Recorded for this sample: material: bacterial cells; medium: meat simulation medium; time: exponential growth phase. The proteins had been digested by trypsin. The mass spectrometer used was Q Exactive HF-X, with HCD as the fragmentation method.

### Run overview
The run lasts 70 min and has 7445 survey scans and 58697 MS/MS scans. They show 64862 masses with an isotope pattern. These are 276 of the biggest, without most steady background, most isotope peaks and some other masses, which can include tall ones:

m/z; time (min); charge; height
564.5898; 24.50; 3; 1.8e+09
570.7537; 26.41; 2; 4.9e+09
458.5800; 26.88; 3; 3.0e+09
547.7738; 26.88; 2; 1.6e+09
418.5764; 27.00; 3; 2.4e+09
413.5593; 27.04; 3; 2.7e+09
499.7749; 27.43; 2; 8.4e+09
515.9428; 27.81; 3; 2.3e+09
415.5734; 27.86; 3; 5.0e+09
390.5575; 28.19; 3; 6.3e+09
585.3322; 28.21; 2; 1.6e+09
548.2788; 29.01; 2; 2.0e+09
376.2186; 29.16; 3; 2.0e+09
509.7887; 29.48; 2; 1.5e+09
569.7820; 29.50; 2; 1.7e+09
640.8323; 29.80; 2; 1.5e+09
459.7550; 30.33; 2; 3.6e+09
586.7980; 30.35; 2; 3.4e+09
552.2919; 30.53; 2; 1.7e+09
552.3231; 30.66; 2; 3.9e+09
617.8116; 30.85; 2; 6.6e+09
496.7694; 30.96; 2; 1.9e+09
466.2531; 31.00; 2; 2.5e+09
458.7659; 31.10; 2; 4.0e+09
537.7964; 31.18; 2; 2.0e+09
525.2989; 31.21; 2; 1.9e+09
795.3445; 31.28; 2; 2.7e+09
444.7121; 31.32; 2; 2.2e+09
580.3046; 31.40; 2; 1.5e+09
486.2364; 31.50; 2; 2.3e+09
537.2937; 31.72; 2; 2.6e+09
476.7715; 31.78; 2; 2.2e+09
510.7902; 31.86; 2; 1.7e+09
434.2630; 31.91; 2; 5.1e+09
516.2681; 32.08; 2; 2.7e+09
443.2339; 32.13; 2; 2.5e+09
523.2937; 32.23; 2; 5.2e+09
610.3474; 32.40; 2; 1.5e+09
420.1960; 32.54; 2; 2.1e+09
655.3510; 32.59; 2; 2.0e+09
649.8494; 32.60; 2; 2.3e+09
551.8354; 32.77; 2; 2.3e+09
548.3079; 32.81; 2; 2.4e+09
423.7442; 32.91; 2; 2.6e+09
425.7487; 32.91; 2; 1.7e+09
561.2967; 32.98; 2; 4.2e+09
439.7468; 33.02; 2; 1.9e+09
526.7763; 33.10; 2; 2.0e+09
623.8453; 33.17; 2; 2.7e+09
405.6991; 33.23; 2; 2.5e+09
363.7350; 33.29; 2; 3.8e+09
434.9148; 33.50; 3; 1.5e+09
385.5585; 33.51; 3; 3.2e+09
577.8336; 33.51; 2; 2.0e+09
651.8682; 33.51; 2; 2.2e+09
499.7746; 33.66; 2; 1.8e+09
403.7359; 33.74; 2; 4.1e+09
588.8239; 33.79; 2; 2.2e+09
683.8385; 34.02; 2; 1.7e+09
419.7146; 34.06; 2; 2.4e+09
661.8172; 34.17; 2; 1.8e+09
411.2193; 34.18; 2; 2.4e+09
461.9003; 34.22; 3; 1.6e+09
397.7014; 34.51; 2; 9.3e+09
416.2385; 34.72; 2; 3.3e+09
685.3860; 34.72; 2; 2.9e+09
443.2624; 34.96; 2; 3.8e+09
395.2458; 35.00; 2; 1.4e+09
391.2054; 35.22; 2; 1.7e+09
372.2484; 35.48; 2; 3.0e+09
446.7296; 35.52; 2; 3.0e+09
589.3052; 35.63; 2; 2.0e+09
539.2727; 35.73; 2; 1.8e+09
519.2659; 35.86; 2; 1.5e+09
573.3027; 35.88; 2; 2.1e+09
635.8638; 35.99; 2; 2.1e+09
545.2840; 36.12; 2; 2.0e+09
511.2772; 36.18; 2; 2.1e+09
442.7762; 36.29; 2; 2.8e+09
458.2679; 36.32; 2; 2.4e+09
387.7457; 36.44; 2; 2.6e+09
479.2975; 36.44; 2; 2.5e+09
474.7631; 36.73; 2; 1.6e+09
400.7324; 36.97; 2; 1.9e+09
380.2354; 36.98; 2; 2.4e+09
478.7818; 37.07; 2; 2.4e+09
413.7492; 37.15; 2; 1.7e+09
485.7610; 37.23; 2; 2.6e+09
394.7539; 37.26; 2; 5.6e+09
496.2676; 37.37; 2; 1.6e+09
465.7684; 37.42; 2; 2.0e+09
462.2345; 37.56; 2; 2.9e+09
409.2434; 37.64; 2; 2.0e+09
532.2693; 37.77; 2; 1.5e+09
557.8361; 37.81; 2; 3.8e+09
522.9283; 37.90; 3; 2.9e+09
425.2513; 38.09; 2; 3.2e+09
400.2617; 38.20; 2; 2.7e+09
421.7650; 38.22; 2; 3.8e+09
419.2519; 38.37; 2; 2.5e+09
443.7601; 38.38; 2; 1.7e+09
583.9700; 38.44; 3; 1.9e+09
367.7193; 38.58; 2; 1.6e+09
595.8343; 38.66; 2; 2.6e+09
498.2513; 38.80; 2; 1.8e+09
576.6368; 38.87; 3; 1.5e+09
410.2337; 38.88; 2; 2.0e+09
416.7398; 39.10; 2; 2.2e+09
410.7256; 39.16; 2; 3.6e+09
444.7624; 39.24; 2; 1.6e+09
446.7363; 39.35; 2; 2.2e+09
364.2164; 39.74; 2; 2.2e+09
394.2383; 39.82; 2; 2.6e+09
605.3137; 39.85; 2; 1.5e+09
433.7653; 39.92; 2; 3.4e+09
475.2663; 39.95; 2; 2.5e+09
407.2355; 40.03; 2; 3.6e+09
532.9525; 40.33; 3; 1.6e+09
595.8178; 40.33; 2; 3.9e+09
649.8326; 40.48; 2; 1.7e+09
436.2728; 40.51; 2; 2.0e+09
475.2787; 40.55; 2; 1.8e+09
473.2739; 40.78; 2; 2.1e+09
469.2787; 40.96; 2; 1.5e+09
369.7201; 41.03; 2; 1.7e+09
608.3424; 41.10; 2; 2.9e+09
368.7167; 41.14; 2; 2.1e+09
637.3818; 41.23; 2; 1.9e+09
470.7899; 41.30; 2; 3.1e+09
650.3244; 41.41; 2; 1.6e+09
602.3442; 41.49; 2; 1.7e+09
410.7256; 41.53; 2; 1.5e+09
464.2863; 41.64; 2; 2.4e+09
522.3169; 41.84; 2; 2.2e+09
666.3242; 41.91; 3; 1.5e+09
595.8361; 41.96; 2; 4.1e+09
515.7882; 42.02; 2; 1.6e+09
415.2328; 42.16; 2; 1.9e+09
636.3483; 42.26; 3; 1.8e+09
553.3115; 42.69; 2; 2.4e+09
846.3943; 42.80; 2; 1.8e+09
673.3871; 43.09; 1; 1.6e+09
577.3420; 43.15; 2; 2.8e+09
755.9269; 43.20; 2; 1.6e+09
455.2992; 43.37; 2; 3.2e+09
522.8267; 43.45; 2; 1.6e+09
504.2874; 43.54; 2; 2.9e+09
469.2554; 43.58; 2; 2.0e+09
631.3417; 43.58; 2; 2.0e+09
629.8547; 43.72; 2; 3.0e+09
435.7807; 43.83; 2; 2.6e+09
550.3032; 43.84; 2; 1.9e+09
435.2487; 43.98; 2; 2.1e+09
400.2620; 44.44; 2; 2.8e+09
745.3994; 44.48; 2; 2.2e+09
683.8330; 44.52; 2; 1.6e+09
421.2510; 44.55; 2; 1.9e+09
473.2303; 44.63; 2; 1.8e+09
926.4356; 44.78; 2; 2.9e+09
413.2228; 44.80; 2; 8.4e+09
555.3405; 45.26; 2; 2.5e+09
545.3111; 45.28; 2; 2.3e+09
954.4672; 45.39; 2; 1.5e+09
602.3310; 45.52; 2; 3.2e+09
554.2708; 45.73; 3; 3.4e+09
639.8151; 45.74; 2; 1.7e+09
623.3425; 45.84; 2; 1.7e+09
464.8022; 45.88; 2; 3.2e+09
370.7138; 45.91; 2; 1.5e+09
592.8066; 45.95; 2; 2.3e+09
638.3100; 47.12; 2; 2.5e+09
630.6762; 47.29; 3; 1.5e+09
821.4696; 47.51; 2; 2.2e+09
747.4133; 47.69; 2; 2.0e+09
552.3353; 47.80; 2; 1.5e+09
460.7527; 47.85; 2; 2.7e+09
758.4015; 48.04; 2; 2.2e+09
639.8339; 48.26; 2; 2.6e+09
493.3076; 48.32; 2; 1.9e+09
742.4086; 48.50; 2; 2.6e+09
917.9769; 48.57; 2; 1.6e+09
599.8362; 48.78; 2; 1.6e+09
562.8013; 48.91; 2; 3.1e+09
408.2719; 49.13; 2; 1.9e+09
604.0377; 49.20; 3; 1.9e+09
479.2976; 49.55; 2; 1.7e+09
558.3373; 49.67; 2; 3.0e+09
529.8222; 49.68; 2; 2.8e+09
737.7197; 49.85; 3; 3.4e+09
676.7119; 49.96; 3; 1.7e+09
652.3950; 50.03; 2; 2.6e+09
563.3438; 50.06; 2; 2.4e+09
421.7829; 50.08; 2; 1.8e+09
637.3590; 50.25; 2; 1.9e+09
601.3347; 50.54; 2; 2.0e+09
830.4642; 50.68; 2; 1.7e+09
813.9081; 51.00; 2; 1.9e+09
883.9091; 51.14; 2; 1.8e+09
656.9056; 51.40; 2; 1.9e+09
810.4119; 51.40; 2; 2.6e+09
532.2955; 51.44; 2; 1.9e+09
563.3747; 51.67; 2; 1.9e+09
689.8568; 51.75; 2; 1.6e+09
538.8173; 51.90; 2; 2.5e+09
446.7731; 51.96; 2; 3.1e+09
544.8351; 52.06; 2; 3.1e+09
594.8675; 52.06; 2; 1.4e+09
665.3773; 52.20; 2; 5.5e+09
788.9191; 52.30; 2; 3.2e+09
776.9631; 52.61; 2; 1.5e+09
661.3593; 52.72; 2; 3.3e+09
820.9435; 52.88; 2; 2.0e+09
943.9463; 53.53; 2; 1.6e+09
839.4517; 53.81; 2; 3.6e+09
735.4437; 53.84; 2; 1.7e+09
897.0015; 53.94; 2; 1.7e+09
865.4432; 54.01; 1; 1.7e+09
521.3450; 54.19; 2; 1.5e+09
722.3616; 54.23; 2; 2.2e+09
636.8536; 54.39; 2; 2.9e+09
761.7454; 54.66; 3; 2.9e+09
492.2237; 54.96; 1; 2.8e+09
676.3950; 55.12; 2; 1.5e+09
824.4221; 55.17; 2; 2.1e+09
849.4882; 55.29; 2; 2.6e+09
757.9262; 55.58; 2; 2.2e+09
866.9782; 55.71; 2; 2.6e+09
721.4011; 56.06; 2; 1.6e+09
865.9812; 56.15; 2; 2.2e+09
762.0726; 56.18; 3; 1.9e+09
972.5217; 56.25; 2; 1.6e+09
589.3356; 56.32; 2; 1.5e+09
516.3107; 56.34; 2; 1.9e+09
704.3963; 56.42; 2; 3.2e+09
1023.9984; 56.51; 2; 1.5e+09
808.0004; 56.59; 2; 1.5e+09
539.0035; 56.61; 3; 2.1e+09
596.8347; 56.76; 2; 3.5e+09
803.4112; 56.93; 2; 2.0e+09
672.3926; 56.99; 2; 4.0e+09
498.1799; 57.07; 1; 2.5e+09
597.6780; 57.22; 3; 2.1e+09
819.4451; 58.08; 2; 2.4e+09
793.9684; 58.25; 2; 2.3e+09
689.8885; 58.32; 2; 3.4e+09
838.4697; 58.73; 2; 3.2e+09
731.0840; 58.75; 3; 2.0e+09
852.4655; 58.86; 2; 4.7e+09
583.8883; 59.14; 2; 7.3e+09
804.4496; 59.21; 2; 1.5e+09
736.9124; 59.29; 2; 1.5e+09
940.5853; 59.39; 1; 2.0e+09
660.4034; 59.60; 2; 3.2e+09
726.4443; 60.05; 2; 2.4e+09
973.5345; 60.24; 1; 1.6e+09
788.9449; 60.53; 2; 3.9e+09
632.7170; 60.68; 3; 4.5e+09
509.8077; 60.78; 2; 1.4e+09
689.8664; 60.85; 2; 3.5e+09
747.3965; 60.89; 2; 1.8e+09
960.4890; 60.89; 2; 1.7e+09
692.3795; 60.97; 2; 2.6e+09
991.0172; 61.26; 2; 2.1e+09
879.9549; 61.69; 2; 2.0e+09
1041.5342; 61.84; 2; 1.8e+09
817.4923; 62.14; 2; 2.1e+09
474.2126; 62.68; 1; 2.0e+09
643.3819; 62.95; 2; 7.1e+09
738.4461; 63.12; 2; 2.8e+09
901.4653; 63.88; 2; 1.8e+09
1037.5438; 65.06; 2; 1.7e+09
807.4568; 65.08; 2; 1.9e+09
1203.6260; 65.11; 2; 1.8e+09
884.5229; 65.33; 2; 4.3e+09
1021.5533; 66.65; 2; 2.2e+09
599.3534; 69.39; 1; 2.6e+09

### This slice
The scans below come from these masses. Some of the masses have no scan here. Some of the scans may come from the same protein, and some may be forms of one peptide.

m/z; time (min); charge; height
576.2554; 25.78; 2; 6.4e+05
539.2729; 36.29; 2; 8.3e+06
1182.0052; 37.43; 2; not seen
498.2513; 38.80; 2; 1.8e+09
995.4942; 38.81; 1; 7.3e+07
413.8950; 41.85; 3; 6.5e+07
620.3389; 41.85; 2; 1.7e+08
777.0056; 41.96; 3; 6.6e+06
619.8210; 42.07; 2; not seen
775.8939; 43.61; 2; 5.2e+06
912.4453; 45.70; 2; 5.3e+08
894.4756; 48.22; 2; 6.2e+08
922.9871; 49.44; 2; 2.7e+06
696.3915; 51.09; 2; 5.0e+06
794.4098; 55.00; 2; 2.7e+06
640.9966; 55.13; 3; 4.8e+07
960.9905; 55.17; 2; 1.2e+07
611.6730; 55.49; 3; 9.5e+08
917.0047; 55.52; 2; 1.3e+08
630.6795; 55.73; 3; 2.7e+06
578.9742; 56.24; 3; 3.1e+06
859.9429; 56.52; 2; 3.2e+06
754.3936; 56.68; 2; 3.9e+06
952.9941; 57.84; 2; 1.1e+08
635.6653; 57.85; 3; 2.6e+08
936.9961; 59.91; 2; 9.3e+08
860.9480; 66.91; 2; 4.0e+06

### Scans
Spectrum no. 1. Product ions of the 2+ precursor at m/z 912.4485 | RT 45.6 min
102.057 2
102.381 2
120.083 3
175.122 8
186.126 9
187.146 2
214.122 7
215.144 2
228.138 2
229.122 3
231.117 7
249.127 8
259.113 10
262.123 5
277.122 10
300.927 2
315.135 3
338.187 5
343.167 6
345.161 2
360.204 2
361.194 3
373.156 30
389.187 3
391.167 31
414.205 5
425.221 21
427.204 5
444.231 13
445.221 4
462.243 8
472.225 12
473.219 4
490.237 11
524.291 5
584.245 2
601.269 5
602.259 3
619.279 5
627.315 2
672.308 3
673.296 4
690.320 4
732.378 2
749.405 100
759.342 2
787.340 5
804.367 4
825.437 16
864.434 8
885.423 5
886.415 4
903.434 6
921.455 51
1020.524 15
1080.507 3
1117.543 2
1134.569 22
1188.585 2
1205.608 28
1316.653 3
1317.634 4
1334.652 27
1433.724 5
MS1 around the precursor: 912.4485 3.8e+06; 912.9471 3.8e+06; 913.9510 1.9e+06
Interpretation: EFNVEANVGDPQVSYR [very strong, 99%]
From: Elongation factor G (fusA, A0A1D2JVD7)
Identified fragments:
175.122 → y1
338.187 → y2
425.221 → y3
524.291 → y4
749.405 → y6
864.434 → y7
921.455 → y8
1020.524 → y9
1134.569 → y10
1205.608 → y11
1334.652 → y12
1433.724 → y13
277.122 → b2
391.167 → b3
490.237 → b4
619.279 → b5
690.320 → b6
804.367 → b7
903.434 → b8
732.378 → y6-NH3
1117.543 → y10-NH3
1188.585 → y11-NH3
1316.653 → y12-H2O
1317.634 → y12-NH3
259.113 → b2-H2O
373.156 → b3-H2O
472.225 → b4-H2O
601.269 → b5-H2O
602.259 → b5-NH3
672.308 → b6-H2O
673.296 → b6-NH3
787.340 → b7-NH3
885.423 → b8-H2O
886.415 → b8-NH3
102.057 → a1
249.127 → a2
462.243 → a4
186.126 → internal NV-CO
214.122 → internal NV
228.138 → internal QV
229.122 → internal VE
262.123 → internal FN
315.135 → internal EAN
343.167 → internal NVE
361.194 → internal FNV
414.205 → internal NVEA
120.083 → immonium F

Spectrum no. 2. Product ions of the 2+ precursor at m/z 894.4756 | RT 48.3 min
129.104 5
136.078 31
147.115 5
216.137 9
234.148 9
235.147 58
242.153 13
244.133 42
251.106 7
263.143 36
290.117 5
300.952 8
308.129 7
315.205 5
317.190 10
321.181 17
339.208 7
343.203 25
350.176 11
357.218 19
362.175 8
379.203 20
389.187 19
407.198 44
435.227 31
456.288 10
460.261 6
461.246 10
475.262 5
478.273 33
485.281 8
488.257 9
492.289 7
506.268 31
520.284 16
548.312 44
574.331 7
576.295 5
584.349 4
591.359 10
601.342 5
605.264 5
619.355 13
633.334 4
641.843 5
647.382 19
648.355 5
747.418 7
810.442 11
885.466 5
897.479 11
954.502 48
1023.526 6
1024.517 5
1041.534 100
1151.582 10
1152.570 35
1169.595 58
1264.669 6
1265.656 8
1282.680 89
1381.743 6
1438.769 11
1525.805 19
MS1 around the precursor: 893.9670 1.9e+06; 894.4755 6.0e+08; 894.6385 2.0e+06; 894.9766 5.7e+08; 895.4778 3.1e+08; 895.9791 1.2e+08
Interpretation: VYSGVLQSGSYVLNSSK [very strong, 99%]
From: Elongation factor G (fusA, A0A1D2JVD7)
Identified fragments:
147.115 → y1
234.148 → y2
321.181 → y3
435.227 → y4
548.312 → y5
647.382 → y6
810.442 → y7
897.479 → y8
954.502 → y9
1041.534 → y10
1169.595 → y11
1282.680 → y12
641.843 → y12++
1381.743 → y13
1438.769 → y14
1525.805 → y15
263.143 → b2
350.176 → b3
407.198 → b4
506.268 → b5
619.355 → b6
747.418 → b7
129.104 → y1-H2O
216.137 → y2-H2O
1023.526 → y10-H2O
1024.517 → y10-NH3
1151.582 → y11-H2O
1152.570 → y11-NH3
576.295 → y11-H2O++
1264.669 → y12-H2O
1265.656 → y12-NH3
633.334 → y12-NH3++
389.187 → b4-H2O
488.257 → b5-H2O
601.342 → b6-H2O
235.147 → a2
379.203 → a4
478.273 → a5
591.359 → a6
885.466 → p-H2O++
242.153 → internal LQ
244.133 → internal SGV
251.106 → internal YS
290.117 → internal YSG-H2O
308.129 → internal YSG
357.218 → internal SGVL
136.078 → immonium Y

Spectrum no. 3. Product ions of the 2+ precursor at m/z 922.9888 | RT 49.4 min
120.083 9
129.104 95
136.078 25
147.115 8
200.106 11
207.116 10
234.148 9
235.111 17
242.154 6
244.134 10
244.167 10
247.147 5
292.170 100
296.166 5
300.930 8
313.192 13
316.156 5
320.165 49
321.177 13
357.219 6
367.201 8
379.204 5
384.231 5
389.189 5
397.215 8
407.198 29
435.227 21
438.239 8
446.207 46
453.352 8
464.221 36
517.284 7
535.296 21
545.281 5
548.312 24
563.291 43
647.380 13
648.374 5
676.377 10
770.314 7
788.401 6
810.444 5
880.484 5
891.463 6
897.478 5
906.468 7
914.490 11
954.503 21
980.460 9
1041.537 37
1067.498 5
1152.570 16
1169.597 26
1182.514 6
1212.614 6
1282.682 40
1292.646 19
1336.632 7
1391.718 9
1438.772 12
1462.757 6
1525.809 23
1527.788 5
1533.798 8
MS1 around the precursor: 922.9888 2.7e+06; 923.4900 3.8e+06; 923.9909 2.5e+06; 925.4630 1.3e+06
Compared with scan 2, this peptide measures about 57.03 Da heavier. The peaks in common include that scan's y7, y8, y9, y10, y11, y12, y14 and y15. Moved by the same mass: that scan's b2 to 320.165, b3 to 407.198, b4 to 464.221, b5 to 563.291, b6 to 676.377.
Interpretation: (+57.02)-VYSGVLQSGSYVLNSSK [moderate, 75%]; or another sequence or form [very weak, 25%]
From: Elongation factor G (fusA, A0A1D2JVD7), if the peptide is right
Identified fragments:
147.115 → y1
234.148 → y2
435.227 → y4
548.312 → y5
647.380 → y6
810.444 → y7
897.478 → y8
954.503 → y9
1041.537 → y10
1169.597 → y11
1282.682 → y12
1438.772 → y14
1525.809 → y15
320.165 → b2
407.198 → b3
464.221 → b4
563.291 → b5
676.377 → b6
891.463 → b8
1152.570 → y11-NH3
389.189 → b3-H2O
446.207 → b4-H2O
545.281 → b5-H2O
129.104 → a1
292.170 → a2
379.204 → a3
535.296 → a5
242.154 → internal LQ
244.134 → internal SGV
357.219 → internal SGVL
136.078 → immonium Y

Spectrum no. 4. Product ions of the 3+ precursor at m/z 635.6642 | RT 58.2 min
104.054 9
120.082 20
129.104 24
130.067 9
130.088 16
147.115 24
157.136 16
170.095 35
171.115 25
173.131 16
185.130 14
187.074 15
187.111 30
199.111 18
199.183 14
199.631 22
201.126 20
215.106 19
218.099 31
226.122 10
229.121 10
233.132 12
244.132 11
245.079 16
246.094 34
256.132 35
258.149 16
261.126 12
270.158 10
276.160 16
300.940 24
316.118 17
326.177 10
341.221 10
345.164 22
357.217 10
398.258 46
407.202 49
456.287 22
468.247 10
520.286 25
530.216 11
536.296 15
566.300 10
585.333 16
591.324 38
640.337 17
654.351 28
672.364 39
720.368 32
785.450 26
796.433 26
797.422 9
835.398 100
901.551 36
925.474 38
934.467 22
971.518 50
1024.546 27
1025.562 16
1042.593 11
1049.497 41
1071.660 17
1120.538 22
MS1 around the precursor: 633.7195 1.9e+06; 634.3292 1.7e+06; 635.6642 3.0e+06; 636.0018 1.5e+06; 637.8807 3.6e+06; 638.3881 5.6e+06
Interpretation: DKLVESIADVDEAIMEK [very strong, 99%]
From: Elongation factor G (fusA, A0A1D2JVD7)
Identified fragments:
147.115 → y1
276.160 → y2
407.202 → y3
520.286 → y4
591.324 → y5
720.368 → y6
835.398 → y7
934.467 → y8
1049.497 → y9
1120.538 → y10
244.132 → b2
357.217 → b3
456.287 → b4
585.333 → b5
672.364 → b6
785.450 → b7
971.518 → b9
129.104 → y1-H2O
130.088 → y1-NH3
258.149 → y2-H2O
130.067 → y2-NH3++
226.122 → b2-H2O
654.351 → b6-H2O
157.136 → internal IA-CO
173.131 → internal SI-CO
185.130 → internal IA
187.074 → internal AD
187.111 → internal DV-CO
201.126 → internal SI
215.106 → internal DV
229.121 → internal VE
245.079 → internal DE
316.118 → internal DEA
104.054 → immonium M

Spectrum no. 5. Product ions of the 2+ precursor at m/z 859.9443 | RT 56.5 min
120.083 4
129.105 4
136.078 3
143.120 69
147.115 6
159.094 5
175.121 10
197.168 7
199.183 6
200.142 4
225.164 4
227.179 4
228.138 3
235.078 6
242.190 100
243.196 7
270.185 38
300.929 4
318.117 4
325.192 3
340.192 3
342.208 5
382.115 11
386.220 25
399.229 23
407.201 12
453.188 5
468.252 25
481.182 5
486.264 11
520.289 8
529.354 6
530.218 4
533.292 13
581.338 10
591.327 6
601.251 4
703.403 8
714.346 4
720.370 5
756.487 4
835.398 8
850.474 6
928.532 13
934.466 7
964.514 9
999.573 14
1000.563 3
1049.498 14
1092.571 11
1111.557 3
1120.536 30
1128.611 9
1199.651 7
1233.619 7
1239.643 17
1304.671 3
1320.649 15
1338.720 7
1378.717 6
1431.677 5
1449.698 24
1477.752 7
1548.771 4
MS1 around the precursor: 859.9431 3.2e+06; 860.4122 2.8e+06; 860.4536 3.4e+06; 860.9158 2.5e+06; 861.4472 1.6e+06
Against scan 4, the neutral mass is about 186.10 Da lighter. Recurring here: that scan's y3, y4, y5, y6, y7, y8, y9 and y10. Moved by the same mass: that scan's b4 to 270.185 (b2 here), b5 to 399.229 (b3 here), b6 to 486.264 (b4 here).
Interpretation: (+57.02)-LVESIADVDEAIMEK [moderate, 80%]; or another sequence or form [very weak, 20%]
From: Elongation factor G (fusA, A0A1D2JVD7), if the peptide is right
Identified fragments:
147.115 → y1
407.201 → y3
520.289 → y4
591.327 → y5
720.370 → y6
835.398 → y7
934.466 → y8
1049.498 → y9
1120.536 → y10
1233.619 → y11
1320.649 → y12
1449.698 → y13
1548.771 → y14
270.185 → b2
399.229 → b3
486.264 → b4
129.105 → y1-H2O
1431.677 → y13-H2O
468.252 → b4-H2O
581.338 → b5-H2O
143.120 → a1
242.190 → a2

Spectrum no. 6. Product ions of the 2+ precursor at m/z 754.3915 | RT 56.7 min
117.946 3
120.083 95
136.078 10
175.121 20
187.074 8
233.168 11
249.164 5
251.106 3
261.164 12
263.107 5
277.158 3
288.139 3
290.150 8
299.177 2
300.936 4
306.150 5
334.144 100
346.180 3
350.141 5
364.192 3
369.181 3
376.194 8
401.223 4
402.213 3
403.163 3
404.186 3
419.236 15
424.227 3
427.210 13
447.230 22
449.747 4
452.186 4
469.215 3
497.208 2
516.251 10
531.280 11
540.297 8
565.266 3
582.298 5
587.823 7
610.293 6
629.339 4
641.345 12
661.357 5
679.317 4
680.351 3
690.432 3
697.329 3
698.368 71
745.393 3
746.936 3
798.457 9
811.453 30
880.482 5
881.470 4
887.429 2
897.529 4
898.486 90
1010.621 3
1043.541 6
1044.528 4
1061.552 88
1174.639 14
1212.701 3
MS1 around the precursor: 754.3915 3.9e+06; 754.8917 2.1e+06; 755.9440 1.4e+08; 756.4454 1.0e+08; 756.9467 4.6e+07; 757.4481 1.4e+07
Interpretation: ADFLYSLGTLHDR [very strong, 99%]
From: Elongation factor G (fusA, A0A1D2JVD7)
Identified fragments:
175.121 → y1
290.150 → y2
427.210 → y3
540.297 → y4
641.345 → y5
698.368 → y6
811.453 → y7
898.486 → y8
449.747 → y8++
1061.552 → y9
531.280 → y9++
1174.639 → y10
587.823 → y10++
661.357 → y11++
187.074 → b2
334.144 → b3
447.230 → b4
610.293 → b5
697.329 → b6
680.351 → y6-H2O
880.482 → y8-H2O
1043.541 → y9-H2O
1044.528 → y9-NH3
679.317 → b6-H2O
306.150 → a3
419.236 → a4
582.298 → a5
233.168 → internal FL-CO
249.164 → internal LY-CO
251.106 → internal YS
261.164 → internal FL
263.107 → internal DF
277.158 → internal LY
346.180 → internal LYS-H2O
364.192 → internal LYS
376.194 → internal DFL
424.227 → internal FLY
120.083 → immonium F
136.078 → immonium Y

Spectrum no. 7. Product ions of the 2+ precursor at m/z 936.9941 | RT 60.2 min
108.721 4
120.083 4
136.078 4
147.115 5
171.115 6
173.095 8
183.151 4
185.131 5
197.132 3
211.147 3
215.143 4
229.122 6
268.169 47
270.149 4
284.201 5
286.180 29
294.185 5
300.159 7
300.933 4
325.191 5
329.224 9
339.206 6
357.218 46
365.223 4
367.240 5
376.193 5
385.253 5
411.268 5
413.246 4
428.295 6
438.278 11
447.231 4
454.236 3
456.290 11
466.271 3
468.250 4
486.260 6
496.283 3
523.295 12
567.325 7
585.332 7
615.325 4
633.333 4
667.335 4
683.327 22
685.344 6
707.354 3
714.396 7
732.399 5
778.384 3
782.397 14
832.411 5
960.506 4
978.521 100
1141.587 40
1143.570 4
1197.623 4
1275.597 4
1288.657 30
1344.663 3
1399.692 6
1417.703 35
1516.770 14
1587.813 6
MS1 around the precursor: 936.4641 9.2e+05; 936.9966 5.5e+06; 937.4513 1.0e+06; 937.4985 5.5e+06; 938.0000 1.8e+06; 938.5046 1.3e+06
Interpretation: ATLAVEFYPVVC(+57.02)GTAFK [very strong, 99%]
From: Elongation factor G (fusA, A0A1D2JVD7)
Identified fragments:
147.115 → y1
294.185 → y2
365.223 → y3
466.271 → y4
523.295 → y5
683.327 → y6
782.397 → y7
978.521 → y9
1141.587 → y10
1288.657 → y11
1417.703 → y12
1516.770 → y13
1587.813 → y14
173.095 → b2
286.180 → b3
357.218 → b4
456.290 → b5
585.332 → b6
732.399 → b7
960.506 → y9-H2O
1399.692 → y12-H2O
268.169 → b3-H2O
339.206 → b4-H2O
438.278 → b5-H2O
567.325 → b6-H2O
714.396 → b7-H2O
329.224 → a4
428.295 → a5
171.115 → internal AV
185.131 → internal LA
197.132 → internal PV
215.143 → internal TL
229.122 → internal VE
284.201 → internal LAV
300.159 → internal AVE
376.193 → internal VEF
385.253 → internal TLAV
413.246 → internal LAVE
447.231 → internal AVEF
120.083 → immonium F
136.078 → immonium Y

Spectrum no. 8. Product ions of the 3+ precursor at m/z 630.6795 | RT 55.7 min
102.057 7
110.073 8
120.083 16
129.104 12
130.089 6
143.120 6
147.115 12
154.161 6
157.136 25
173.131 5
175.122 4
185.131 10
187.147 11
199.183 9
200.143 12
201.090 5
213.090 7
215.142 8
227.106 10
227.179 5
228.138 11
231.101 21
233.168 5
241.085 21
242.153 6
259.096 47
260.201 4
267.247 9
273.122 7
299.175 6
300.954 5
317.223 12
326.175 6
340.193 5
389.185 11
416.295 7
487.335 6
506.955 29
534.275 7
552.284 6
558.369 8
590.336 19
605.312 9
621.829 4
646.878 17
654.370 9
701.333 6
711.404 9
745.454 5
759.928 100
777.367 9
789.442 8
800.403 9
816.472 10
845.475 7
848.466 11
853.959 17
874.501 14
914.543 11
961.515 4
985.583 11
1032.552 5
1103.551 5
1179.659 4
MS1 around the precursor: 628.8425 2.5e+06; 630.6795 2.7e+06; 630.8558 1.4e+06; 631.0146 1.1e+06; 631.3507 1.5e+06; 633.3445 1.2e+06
Interpretation: EEIPEIH(+57.02)AGDIAAAVGLK [strong, 90%]
From: Elongation factor G (fusA, A0A1D2JVD7)
Identified fragments:
147.115 → y1
260.201 → y2
317.223 → y3
416.295 → y4
487.335 → y5
558.369 → y6
914.543 → y10
985.583 → y11
1179.659 → y12
590.336 → y12++
646.878 → y13++
711.404 → y14++
759.928 → y15++
506.955 → y15+++
816.472 → y16++
259.096 → b2
129.104 → y1-H2O
130.089 → y1-NH3
241.085 → b2-H2O
102.057 → a1
231.101 → a2
157.136 → internal IA-CO
185.131 → internal IA
227.106 → internal PE
228.138 → internal AVG
242.153 → internal AAV
299.175 → internal AAVG
340.193 → internal EIP
534.275 → internal PEIH(+57.02)
605.312 → internal PEIH(+57.02)A
110.073 → immonium H

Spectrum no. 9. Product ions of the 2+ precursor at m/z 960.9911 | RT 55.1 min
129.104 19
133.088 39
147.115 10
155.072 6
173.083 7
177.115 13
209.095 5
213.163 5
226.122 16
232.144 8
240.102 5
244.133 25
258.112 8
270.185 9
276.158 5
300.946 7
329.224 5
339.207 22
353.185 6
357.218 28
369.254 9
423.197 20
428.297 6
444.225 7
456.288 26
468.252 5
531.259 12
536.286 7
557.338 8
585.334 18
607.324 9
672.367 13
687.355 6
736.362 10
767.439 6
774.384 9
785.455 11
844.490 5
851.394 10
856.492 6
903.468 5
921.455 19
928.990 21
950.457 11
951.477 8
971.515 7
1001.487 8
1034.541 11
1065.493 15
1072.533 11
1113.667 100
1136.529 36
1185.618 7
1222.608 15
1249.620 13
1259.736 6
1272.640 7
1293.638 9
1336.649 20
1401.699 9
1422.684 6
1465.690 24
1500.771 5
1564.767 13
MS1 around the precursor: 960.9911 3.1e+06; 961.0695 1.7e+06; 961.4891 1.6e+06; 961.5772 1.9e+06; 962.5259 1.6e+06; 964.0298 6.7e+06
Relative to scan 4, the neutral mass is about 16.00 Da heavier. The peaks in common include that scan's b3, b4, b5, b6, b7, b9, y1 and y2. Moved by the same mass: scan 4's y3 to 423.197, y4 to 536.286, y5 to 607.324, y6 to 736.362, y7 to 851.394.
Interpretation: DKLVESIADVDEAIM(+15.99)EK [very strong, 99%]
From: Elongation factor G (fusA, A0A1D2JVD7)
Identified fragments:
147.115 → y1
276.158 → y2
423.197 → y3
536.286 → y4
607.324 → y5
736.362 → y6
851.394 → y7
950.457 → y8
1065.493 → y9
1136.529 → y10
1249.620 → y11
1336.649 → y12
1465.690 → y13
1564.767 → y14
903.468 → y16++
244.133 → b2
357.218 → b3
456.288 → b4
585.334 → b5
672.367 → b6
785.455 → b7
856.492 → b8
971.515 → b9
1185.618 → b11
129.104 → y1-H2O
1001.487 → y9-CH4SO
1072.533 → y10-CH4SO
1401.699 → y13-CH4SO
1500.771 → y14-CH4SO
226.122 → b2-H2O
339.207 → b3-H2O
767.439 → b7-H2O
329.224 → a3
557.338 → a5
928.990 → p-CH4SO++
213.163 → internal LV
Apparently also in the isolation window: EQLEEAGMIFSGVSPDGR, 2+, precursor 961.47. Ions: y2 232.144, b2 258.112, y4 444.225, y5 531.259, y7 687.355, y8 774.384, y9 921.455, y10 1034.541, y12 1222.608, y13 1293.638, y14 1422.684

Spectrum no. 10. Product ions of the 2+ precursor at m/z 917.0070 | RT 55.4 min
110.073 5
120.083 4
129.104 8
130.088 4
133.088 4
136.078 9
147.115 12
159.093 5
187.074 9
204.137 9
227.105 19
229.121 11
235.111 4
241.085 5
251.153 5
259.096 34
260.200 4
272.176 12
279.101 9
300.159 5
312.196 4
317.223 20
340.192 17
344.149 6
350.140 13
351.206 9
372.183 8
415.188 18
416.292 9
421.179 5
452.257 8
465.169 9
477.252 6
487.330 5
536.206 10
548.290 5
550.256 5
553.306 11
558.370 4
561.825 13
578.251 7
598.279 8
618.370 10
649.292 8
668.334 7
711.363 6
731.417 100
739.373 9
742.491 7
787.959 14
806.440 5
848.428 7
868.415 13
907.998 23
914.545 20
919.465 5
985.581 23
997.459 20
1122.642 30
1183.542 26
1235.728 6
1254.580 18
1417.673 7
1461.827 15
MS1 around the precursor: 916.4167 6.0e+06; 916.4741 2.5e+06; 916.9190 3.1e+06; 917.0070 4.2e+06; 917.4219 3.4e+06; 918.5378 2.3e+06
Against scan 8, the neutral mass is about 57.02 Da lighter. The peaks in common include scan 8's y1, y2, y3, y4, y5, y6, y10 and y11. Moved by the same mass, divided by the ion's charge: scan 8's y12 to 1122.642, y12++ to 561.825, y13++ to 618.370, y15++ to 731.417, y16++ to 787.959.
Interpretation: EEIPEIHAGDIAAAVGLK [very strong, 99%]
From: Elongation factor G (fusA, A0A1D2JVD7)
Identified fragments:
147.115 → y1
260.200 → y2
317.223 → y3
416.292 → y4
487.330 → y5
558.370 → y6
742.491 → y8
914.545 → y10
985.581 → y11
1122.642 → y12
561.825 → y12++
1235.728 → y13
618.370 → y13++
1461.827 → y15
731.417 → y15++
787.959 → y16++
259.096 → b2
372.183 → b3
598.279 → b5
711.363 → b6
848.428 → b7
919.465 → b8
129.104 → y1-H2O
130.088 → y1-NH3
553.306 → y12-NH3++
241.085 → b2-H2O
907.998 → p-H2O++
227.105 → internal PE
229.121 → internal DI
251.153 → internal IH
340.192 → internal EIP
477.252 → internal PEIH
548.290 → internal PEIHA
110.073 → immonium H
Apparently also in the isolation window: ADIDYAWEEADTTFGK, 2+, precursor 916.42. Ions: b2 187.074, y2 204.137, b3 300.159, y3 351.206, b4 415.188, y4 452.257, b5 578.251, b6 649.292, y6 668.334, y7 739.373, y8 868.415, y9 997.459, y10 1183.542, y11 1254.580

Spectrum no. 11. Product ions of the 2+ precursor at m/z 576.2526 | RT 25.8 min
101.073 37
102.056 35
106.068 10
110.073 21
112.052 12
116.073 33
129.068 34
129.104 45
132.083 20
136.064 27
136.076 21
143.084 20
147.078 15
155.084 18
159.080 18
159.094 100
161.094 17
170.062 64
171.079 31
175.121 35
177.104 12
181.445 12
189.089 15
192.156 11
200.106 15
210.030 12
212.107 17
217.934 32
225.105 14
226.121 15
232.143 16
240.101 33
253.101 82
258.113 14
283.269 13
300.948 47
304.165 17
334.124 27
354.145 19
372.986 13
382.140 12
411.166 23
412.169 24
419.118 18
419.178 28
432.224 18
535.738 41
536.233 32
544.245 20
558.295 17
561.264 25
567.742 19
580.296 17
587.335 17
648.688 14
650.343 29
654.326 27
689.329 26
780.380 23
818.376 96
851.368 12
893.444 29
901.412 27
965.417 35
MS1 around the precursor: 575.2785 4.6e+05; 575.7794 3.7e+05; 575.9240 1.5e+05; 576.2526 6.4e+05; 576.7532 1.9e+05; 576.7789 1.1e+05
Interpretation: WM(+15.99)EQEQER [very strong, 99%]
From: Elongation factor G (fusA, A0A1D2JVD7)
Identified fragments:
175.121 → y1
304.165 → y2
432.224 → y3
561.264 → y4
689.329 → y5
818.376 → y6
965.417 → y7
334.124 → b2
544.245 → y4-NH3
901.412 → y7-CH4SO
567.742 → p-NH3++
101.073 → immonium Q
102.056 → immonium E
159.094 → immonium W

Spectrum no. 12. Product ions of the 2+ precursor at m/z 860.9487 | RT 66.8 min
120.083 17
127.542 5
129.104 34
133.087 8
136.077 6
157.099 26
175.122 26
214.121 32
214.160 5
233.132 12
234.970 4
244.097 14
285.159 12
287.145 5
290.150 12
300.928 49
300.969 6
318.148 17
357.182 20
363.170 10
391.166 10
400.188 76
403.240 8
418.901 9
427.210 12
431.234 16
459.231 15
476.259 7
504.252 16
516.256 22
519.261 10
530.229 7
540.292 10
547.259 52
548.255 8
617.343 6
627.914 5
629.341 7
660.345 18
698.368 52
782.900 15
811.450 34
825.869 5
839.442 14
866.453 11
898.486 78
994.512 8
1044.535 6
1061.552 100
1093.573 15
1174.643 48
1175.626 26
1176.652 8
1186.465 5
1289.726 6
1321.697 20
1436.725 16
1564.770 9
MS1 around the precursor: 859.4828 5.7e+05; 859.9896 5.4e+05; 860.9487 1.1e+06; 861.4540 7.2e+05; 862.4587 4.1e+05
Relative to scan 6, the neutral mass is about 213.11 Da heavier. The peaks in common include scan 6's y2, y3, y4, y6, y7, y8, y9 and y10. Shifted by that mass: scan 6's b2 to 400.188 (b4 here), b3 to 547.259 (b5 here), b4 to 660.345 (b6 here).
Interpretation: (+43.01)-IGADFLYSLGTLHDR [strong, 90%]
From: Elongation factor G (fusA, A0A1D2JVD7)
Identified fragments:
175.122 → y1
290.150 → y2
427.210 → y3
540.292 → y4
698.368 → y6
811.450 → y7
898.486 → y8
1061.552 → y9
1174.643 → y10
1321.697 → y11
1436.725 → y12
782.900 → y14++
157.099 → b1
214.121 → b2
285.159 → b3
400.188 → b4
547.259 → b5
660.345 → b6
1044.535 → y9-NH3
129.104 → a1
519.261 → a5
244.097 → internal GAD
391.166 → internal GADF
120.083 → immonium F
136.077 → immonium Y

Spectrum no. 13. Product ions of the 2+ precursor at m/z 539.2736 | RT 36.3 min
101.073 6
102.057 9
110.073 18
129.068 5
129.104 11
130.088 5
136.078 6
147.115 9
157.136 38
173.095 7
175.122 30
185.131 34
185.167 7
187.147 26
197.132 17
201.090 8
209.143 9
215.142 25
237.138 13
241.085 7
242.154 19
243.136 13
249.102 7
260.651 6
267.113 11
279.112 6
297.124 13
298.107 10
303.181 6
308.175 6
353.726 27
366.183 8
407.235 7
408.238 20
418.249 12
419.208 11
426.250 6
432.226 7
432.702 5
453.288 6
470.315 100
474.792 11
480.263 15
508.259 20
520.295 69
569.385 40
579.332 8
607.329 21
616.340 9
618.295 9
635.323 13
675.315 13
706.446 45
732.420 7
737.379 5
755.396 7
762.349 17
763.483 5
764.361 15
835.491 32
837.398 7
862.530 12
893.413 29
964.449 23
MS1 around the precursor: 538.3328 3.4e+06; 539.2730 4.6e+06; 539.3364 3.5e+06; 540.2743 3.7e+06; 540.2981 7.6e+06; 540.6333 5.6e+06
Interpretation: LAEEDPTFR [very strong, 99%]
From: Elongation factor G (fusA, A0A1D2JVD7)
Identified fragments:
175.122 → y1
520.295 → y4
260.651 → y4++
635.323 → y5
764.361 → y6
893.413 → y7
964.449 → y8
185.131 → b2
618.295 → y5-NH3
157.136 → a2
102.057 → immonium E

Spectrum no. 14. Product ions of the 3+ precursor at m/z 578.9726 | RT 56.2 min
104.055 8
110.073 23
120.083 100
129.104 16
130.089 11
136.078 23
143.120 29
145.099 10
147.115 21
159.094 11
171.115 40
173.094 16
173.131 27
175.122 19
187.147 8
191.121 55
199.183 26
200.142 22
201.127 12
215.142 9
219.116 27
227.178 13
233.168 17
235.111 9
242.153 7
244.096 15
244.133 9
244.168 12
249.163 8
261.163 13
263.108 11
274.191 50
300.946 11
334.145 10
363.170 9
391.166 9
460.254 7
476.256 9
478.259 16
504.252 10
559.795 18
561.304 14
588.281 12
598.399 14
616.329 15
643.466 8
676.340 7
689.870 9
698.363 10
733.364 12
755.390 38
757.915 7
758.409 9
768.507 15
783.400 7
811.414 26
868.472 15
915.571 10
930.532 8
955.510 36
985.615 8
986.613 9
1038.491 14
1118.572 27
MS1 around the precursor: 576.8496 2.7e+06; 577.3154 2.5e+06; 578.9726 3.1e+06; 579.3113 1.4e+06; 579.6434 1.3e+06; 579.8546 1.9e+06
Interpretation: IGADFLYSLGTLH(+57.02)DR [moderate, 65%]; or IGADFLYSLGTLHD(+57.02)R [very weak, 5%]; or another sequence or form [very weak, 30%]
Positional isomers that this scan does not fully resolve.
From: Elongation factor G (fusA, A0A1D2JVD7), if the peptide is right
Identified fragments (first sequence):
175.122 → y1
698.363 → y5
755.390 → y6
868.472 → y7
955.510 → y8
478.259 → y8++
1118.572 → y9
559.795 → y9++
616.329 → y10++
689.870 → y11++
811.414 → y14++
171.115 → b2
242.153 → b3
504.252 → b5
143.120 → a2
476.256 → a5
173.131 → internal SL-CO
187.147 → internal TL-CO
201.127 → internal SL
215.142 → internal TL
233.168 → internal FL-CO
235.111 → internal DF-CO
244.096 → internal GAD
261.163 → internal FL
263.108 → internal DF
334.145 → internal ADF
391.166 → internal GADF
110.073 → immonium H
120.083 → immonium F
136.078 → immonium Y

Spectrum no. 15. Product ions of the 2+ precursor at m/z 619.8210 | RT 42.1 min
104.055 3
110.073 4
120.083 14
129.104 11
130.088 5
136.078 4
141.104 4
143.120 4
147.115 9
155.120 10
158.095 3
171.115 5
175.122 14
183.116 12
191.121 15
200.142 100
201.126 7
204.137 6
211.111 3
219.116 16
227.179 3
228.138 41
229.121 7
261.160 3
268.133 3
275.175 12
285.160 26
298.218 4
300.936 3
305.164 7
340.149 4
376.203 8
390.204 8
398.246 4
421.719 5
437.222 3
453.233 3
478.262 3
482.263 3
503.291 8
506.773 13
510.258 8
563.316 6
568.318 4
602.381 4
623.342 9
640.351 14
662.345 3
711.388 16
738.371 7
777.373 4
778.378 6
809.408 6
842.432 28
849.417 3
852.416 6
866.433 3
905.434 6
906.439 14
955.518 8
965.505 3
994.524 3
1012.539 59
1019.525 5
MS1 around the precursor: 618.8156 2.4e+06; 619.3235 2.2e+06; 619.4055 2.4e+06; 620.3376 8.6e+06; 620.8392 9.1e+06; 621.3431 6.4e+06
Interpretation: none found

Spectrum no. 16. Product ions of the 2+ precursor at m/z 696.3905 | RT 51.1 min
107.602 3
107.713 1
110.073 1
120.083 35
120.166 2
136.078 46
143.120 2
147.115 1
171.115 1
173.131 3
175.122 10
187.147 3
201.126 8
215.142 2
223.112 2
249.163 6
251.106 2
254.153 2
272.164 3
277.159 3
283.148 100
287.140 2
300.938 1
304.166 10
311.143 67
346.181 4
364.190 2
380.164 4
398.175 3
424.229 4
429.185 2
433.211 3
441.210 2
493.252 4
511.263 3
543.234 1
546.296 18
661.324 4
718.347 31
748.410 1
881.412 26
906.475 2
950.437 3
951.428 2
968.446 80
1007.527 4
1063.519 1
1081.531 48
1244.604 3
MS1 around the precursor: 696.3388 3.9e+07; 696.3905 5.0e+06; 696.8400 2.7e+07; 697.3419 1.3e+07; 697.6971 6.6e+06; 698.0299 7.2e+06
Interpretation: GITITSAATTAAWK [strong, 90%]
From: Elongation factor G (fusA, A0A1D2JVD7)
Identified fragments:
147.115 → y1
748.410 → y7
906.475 → y9
1007.527 → y10
171.115 → b2
272.164 → b3
254.153 → b3-H2O
143.120 → a2
Apparently also in the isolation window: FYISYGDLEER, 2+, precursor 696.34. Ions: y1 175.122, y2 304.166, b2 311.143, b3 424.229, y3 433.211, b4 511.263, y4 546.296, y5 661.324, y6 718.347, y7 881.412, y8 968.446, y9 1081.531, y10 1244.604

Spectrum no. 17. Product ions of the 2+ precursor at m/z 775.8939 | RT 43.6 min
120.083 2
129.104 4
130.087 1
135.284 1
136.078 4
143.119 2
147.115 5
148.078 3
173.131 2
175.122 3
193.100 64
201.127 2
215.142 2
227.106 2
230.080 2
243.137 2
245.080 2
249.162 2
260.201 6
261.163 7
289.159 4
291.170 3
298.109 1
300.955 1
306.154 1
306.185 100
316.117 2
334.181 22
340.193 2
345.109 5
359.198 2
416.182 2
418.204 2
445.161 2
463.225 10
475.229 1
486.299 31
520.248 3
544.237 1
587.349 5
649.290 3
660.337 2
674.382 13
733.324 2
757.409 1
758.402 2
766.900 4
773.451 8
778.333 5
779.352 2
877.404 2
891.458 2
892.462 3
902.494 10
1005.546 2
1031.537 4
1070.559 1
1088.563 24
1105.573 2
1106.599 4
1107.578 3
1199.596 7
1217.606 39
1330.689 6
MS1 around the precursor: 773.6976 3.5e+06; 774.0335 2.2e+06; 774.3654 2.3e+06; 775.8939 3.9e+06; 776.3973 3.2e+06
Interpretation: (+57.02)-YLEGEEVSTPELK [moderate, 80%]; or another sequence or form [very weak, 20%]
From: Elongation factor G (fusA, A0A1D2JVD7), if the peptide is right
Identified fragments:
147.115 → y1
260.201 → y2
486.299 → y4
587.349 → y5
674.382 → y6
773.451 → y7
902.494 → y8
1031.537 → y9
1088.563 → y10
1217.606 → y11
1330.689 → y12
334.181 → b2
463.225 → b3
520.248 → b4
649.290 → b5
778.333 → b6
877.404 → b7
129.104 → y1-H2O
130.087 → y1-NH3
1070.559 → y10-H2O
1199.596 → y11-H2O
193.100 → a1
306.185 → a2
215.142 → internal LE-CO
227.106 → internal PE
243.137 → internal LE
298.109 → internal EGE-H2O
316.117 → internal EGE
340.193 → internal PEL
445.161 → internal EGEE
136.078 → immonium Y

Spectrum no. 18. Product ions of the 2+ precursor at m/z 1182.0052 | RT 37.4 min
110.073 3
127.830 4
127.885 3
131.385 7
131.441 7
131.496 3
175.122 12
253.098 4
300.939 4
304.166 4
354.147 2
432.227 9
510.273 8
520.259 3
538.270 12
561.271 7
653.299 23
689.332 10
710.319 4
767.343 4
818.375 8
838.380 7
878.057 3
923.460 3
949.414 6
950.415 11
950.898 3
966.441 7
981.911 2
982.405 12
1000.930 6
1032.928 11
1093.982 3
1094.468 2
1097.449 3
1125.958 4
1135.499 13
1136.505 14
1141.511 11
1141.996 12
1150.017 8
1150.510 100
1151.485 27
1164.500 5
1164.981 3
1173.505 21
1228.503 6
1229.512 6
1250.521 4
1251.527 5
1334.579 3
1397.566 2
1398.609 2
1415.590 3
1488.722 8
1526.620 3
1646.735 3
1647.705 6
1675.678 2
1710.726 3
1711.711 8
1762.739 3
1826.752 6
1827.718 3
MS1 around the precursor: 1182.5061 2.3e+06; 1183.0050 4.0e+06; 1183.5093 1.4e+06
Compared with scan 11, this peptide measures about 1211.51 Da heavier. The peaks in common include scan 11's y1, y2, y3, y4, y5 and y6.
Interpretation: IGETHDGGAQM(+15.99)DWMEQEQER [very strong, 99%]
From: Elongation factor G (fusA, A0A1D2JVD7)
Identified fragments:
175.122 → y1
304.166 → y2
432.227 → y3
561.271 → y4
689.332 → y5
818.375 → y6
949.414 → y7
1135.499 → y8
1250.521 → y9
1397.566 → y10
981.911 → y16++
538.270 → b5
653.299 → b6
710.319 → b7
767.343 → b8
838.380 → b9
966.441 → b10
1228.503 → b12
520.259 → b5-H2O
510.273 → a5
354.147 → internal THD
110.073 → immonium H
1136.505 → y8 iso1
1229.512 → b12 iso1
1251.527 → y9 iso1

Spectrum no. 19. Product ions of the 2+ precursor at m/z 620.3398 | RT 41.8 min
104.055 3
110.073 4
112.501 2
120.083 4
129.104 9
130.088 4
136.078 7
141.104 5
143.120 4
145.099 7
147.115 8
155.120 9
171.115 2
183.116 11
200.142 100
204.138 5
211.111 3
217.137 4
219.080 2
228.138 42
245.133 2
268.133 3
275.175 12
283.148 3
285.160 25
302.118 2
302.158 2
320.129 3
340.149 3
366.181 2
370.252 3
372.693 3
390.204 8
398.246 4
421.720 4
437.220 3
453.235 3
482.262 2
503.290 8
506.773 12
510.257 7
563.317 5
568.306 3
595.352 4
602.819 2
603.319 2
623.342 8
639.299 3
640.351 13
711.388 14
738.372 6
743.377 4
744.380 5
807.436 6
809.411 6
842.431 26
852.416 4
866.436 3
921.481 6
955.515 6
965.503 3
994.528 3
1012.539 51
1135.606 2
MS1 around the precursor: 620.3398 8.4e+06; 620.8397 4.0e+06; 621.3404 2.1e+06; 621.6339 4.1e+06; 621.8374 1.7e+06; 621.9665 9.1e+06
Interpretation: NIGIMAHIDAGK [very strong, 99%]
From: Elongation factor G (fusA, A0A1D2JVD7)
Identified fragments:
147.115 → y1
204.138 → y2
275.175 → y3
390.204 → y4
503.290 → y5
640.351 → y6
711.388 → y7
842.431 → y8
421.720 → y8++
955.515 → y9
1012.539 → y10
506.773 → y10++
563.317 → y11++
228.138 → b2
285.160 → b3
398.246 → b4
965.503 → b9
129.104 → y1-H2O
130.088 → y1-NH3
994.528 → y10-H2O
211.111 → b2-NH3
268.133 → b3-NH3
510.257 → b10-NH3++
200.142 → a2
370.252 → a4
143.120 → internal IG-CO
171.115 → internal IG
245.133 → internal IM
302.158 → internal GIM
340.149 → internal MAH
366.181 → internal HID
437.220 → internal AHID
453.235 → internal IMAH
104.055 → immonium M
110.073 → immonium H

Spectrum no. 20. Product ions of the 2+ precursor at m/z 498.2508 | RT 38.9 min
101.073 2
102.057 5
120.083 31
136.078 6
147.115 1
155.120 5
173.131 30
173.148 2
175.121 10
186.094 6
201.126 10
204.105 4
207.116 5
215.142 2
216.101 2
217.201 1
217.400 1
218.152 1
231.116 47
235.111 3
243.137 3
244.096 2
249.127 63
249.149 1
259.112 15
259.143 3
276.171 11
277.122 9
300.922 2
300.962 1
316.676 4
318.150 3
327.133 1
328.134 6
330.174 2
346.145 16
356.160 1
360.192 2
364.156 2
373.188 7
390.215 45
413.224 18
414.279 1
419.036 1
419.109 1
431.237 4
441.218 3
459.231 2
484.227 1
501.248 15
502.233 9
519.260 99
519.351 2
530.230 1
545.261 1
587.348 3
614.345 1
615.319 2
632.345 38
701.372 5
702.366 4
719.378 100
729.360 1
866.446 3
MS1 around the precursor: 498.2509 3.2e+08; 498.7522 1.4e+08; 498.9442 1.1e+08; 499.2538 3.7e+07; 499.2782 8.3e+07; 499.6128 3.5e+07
Interpretation: EFSLENTR [very strong, 99%]
From: Elongation factor G (fusA, A0A1D2JVD7)
Identified fragments:
175.121 → y1
276.171 → y2
390.215 → y3
519.260 → y4
632.345 → y5
316.676 → y5++
719.378 → y6
360.192 → y6++
866.446 → y7
277.122 → b2
364.156 → b3
259.143 → y2-NH3
373.188 → y3-NH3
501.248 → y4-H2O
502.233 → y4-NH3
615.319 → y5-NH3
701.372 → y6-H2O
259.112 → b2-H2O
346.145 → b3-H2O
459.231 → b4-H2O
102.057 → a1
249.127 → a2
173.131 → internal SL-CO
201.126 → internal SL
207.116 → internal FS-CO
215.142 → internal LE-CO
216.101 → internal NT
235.111 → internal FS
243.137 → internal LE
244.096 → internal EN
330.174 → internal SLE
120.083 → immonium F

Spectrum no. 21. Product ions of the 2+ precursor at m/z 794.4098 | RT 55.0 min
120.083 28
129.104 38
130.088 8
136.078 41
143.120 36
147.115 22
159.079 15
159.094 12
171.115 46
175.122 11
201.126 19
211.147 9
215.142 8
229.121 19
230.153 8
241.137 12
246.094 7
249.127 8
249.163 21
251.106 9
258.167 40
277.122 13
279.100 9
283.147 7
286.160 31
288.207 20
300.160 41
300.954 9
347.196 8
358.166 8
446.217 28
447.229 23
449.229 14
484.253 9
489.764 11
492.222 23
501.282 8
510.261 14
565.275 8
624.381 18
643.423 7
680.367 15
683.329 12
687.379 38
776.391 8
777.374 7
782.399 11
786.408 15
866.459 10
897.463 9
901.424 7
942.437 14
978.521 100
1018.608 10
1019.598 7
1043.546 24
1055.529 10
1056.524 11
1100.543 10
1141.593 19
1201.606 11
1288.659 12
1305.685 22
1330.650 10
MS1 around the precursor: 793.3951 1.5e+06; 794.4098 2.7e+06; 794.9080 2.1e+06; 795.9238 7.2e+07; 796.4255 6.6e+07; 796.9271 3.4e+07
Against scan 7, the neutral mass is about 285.17 Da lighter. Recurring here: that scan's y1, y6, y7, y9, y10 and y11. Moved by the same mass: that scan's b5 to 171.115 (b2 here), b6 to 300.160 (b3 here), b7 to 447.229 (b4 here).
Interpretation: AVEFYPVVC(+57.02)GTAFK [very strong, 99%]
From: Elongation factor G (fusA, A0A1D2JVD7)
Identified fragments:
147.115 → y1
683.329 → y6
782.399 → y7
978.521 → y9
489.764 → y9++
1141.593 → y10
1288.659 → y11
171.115 → b2
300.160 → b3
447.229 → b4
129.104 → y1-H2O
130.088 → y1-NH3
143.120 → a2
120.083 → immonium F
136.078 → immonium Y

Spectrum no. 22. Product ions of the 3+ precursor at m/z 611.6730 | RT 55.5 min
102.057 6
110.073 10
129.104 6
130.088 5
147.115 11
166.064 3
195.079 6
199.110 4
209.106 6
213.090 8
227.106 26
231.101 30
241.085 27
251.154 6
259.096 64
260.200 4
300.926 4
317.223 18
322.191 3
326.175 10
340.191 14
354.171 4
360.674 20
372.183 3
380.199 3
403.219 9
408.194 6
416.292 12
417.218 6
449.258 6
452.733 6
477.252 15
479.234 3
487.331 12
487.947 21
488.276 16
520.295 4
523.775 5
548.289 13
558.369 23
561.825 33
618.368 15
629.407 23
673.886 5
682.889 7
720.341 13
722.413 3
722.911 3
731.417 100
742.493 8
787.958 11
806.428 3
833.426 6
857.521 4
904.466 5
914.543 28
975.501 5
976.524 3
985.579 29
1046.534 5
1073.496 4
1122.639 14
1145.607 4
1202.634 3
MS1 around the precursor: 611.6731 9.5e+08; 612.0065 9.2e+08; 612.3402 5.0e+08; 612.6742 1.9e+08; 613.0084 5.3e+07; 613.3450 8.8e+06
The same neutral mass as scan 10, in a different charge state and at about the same time. Recurring here: scan 10's y8, y10, y11, y12, y12++, y13++, y15++ and y16++.
Interpretation: EEIPEIHAGDIAAAVGLK [very strong, 99%]
From: Elongation factor G (fusA, A0A1D2JVD7)
Identified fragments:
147.115 → y1
260.200 → y2
317.223 → y3
416.292 → y4
487.331 → y5
558.369 → y6
629.407 → y7
742.493 → y8
857.521 → y9
914.543 → y10
985.579 → y11
1122.639 → y12
561.825 → y12++
618.368 → y13++
682.889 → y14++
731.417 → y15++
487.947 → y15+++
787.958 → y16++
259.096 → b2
372.183 → b3
129.104 → y1-H2O
130.088 → y1-NH3
449.258 → y10-NH3++
673.886 → y14-H2O++
722.413 → y15-H2O++
241.085 → b2-H2O
354.171 → b3-H2O
1073.496 → b10-H2O
102.057 → a1
231.101 → a2
199.110 → internal PE-CO
209.106 → internal HA
227.106 → internal PE
251.154 → internal IH
322.191 → internal IHA
340.191 → internal EIP
380.199 → internal EIH
477.252 → internal PEIH
548.289 → internal PEIHA
110.073 → immonium H
722.911 → y15-H2O++ iso1

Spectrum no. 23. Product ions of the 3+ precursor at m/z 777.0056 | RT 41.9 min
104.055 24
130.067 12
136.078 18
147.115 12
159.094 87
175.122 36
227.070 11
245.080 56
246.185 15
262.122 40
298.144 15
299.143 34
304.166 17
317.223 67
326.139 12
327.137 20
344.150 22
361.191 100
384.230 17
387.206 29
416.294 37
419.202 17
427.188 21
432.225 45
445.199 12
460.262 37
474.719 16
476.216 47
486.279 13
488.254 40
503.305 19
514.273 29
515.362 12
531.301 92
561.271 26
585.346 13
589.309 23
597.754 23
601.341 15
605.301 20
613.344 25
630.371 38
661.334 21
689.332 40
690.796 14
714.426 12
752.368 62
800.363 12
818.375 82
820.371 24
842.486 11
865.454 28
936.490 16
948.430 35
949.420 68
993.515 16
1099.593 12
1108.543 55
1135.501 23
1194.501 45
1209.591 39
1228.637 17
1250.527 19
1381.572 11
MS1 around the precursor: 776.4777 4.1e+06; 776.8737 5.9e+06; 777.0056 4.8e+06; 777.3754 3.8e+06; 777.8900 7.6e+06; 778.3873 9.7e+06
Interpretation: IGETHD(-18.01)GGAQMDWMEQEQER [very weak, 35%]; or IGET(-18.01)HDGGAQMDWMEQEQER [very weak, 30%]; or IGE(-18.01)THDGGAQMDWMEQEQER [very weak, 20%]; or another sequence or form [very weak, 15%]
Positional isomers that this scan does not fully resolve.
From: Elongation factor G (fusA, A0A1D2JVD7)
Identified fragments (first sequence):
175.122 → y1
304.166 → y2
432.225 → y3
561.271 → y4
689.332 → y5
818.375 → y6
949.420 → y7
1135.501 → y8
1250.527 → y9
1381.572 → y10
820.371 → b9
948.430 → b10
474.719 → b10++
1194.501 → b12
597.754 → b12++
690.796 → b13++
800.363 → y6-H2O
104.055 → immonium M
159.094 → immonium W

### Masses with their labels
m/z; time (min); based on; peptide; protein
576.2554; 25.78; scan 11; WM(+15.99)EQEQER; fusA
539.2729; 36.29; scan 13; LAEEDPTFR; fusA
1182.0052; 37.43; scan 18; IGETHDGGAQM(+15.99)DWMEQEQER; fusA
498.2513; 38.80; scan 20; EFSLENTR; fusA
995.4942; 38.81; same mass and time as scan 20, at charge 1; EFSLENTR; fusA
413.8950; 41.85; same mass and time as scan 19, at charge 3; NIGIMAHIDAGK; fusA
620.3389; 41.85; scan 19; NIGIMAHIDAGK; fusA
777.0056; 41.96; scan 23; IGETHD(-18.01)GGAQMDWMEQEQER (site uncertain); fusA
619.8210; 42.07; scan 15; unassigned; -
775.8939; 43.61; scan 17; (+57.02)-YLEGEEVSTPELK (uncertain); fusA, if the peptide is right
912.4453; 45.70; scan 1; EFNVEANVGDPQVSYR; fusA
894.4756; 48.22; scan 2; VYSGVLQSGSYVLNSSK; fusA
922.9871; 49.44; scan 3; (+57.02)-VYSGVLQSGSYVLNSSK (uncertain); fusA, if the peptide is right
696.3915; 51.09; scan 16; GITITSAATTAAWK; fusA
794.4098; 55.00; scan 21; AVEFYPVVC(+57.02)GTAFK; fusA
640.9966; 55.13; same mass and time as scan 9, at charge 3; DKLVESIADVDEAIM(+15.99)EK; fusA
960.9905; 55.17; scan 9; DKLVESIADVDEAIM(+15.99)EK; fusA
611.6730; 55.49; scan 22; EEIPEIHAGDIAAAVGLK; fusA
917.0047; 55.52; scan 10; EEIPEIHAGDIAAAVGLK; fusA
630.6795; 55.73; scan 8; EEIPEIH(+57.02)AGDIAAAVGLK; fusA
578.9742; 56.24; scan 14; IGADFLYSLGTLH(+57.02)DR (uncertain); fusA, if the peptide is right
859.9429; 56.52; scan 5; (+57.02)-LVESIADVDEAIMEK (uncertain); fusA, if the peptide is right
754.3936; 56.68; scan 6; ADFLYSLGTLHDR; fusA
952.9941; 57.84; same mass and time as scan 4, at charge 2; DKLVESIADVDEAIMEK; fusA
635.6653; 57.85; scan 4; DKLVESIADVDEAIMEK; fusA
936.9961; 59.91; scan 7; ATLAVEFYPVVC(+57.02)GTAFK; fusA
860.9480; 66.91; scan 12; (+43.01)-IGADFLYSLGTLHDR; fusA

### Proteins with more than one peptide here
- Scans 1, 2, 4, 6, 7, 8, 9, 10, 11, 12, 13, 16, 18, 19, 20, 21, 22 and 23: 14 peptides of Elongation factor G (fusA, A0A1D2JVD7). These scans cover residues 4-23, 40-73, 140-154, 212-228, 247-263, 328-344, 362-379, 428-436 and 466-481 of its 691 residues. Scans 3, 5, 14 and 17 may belong here too.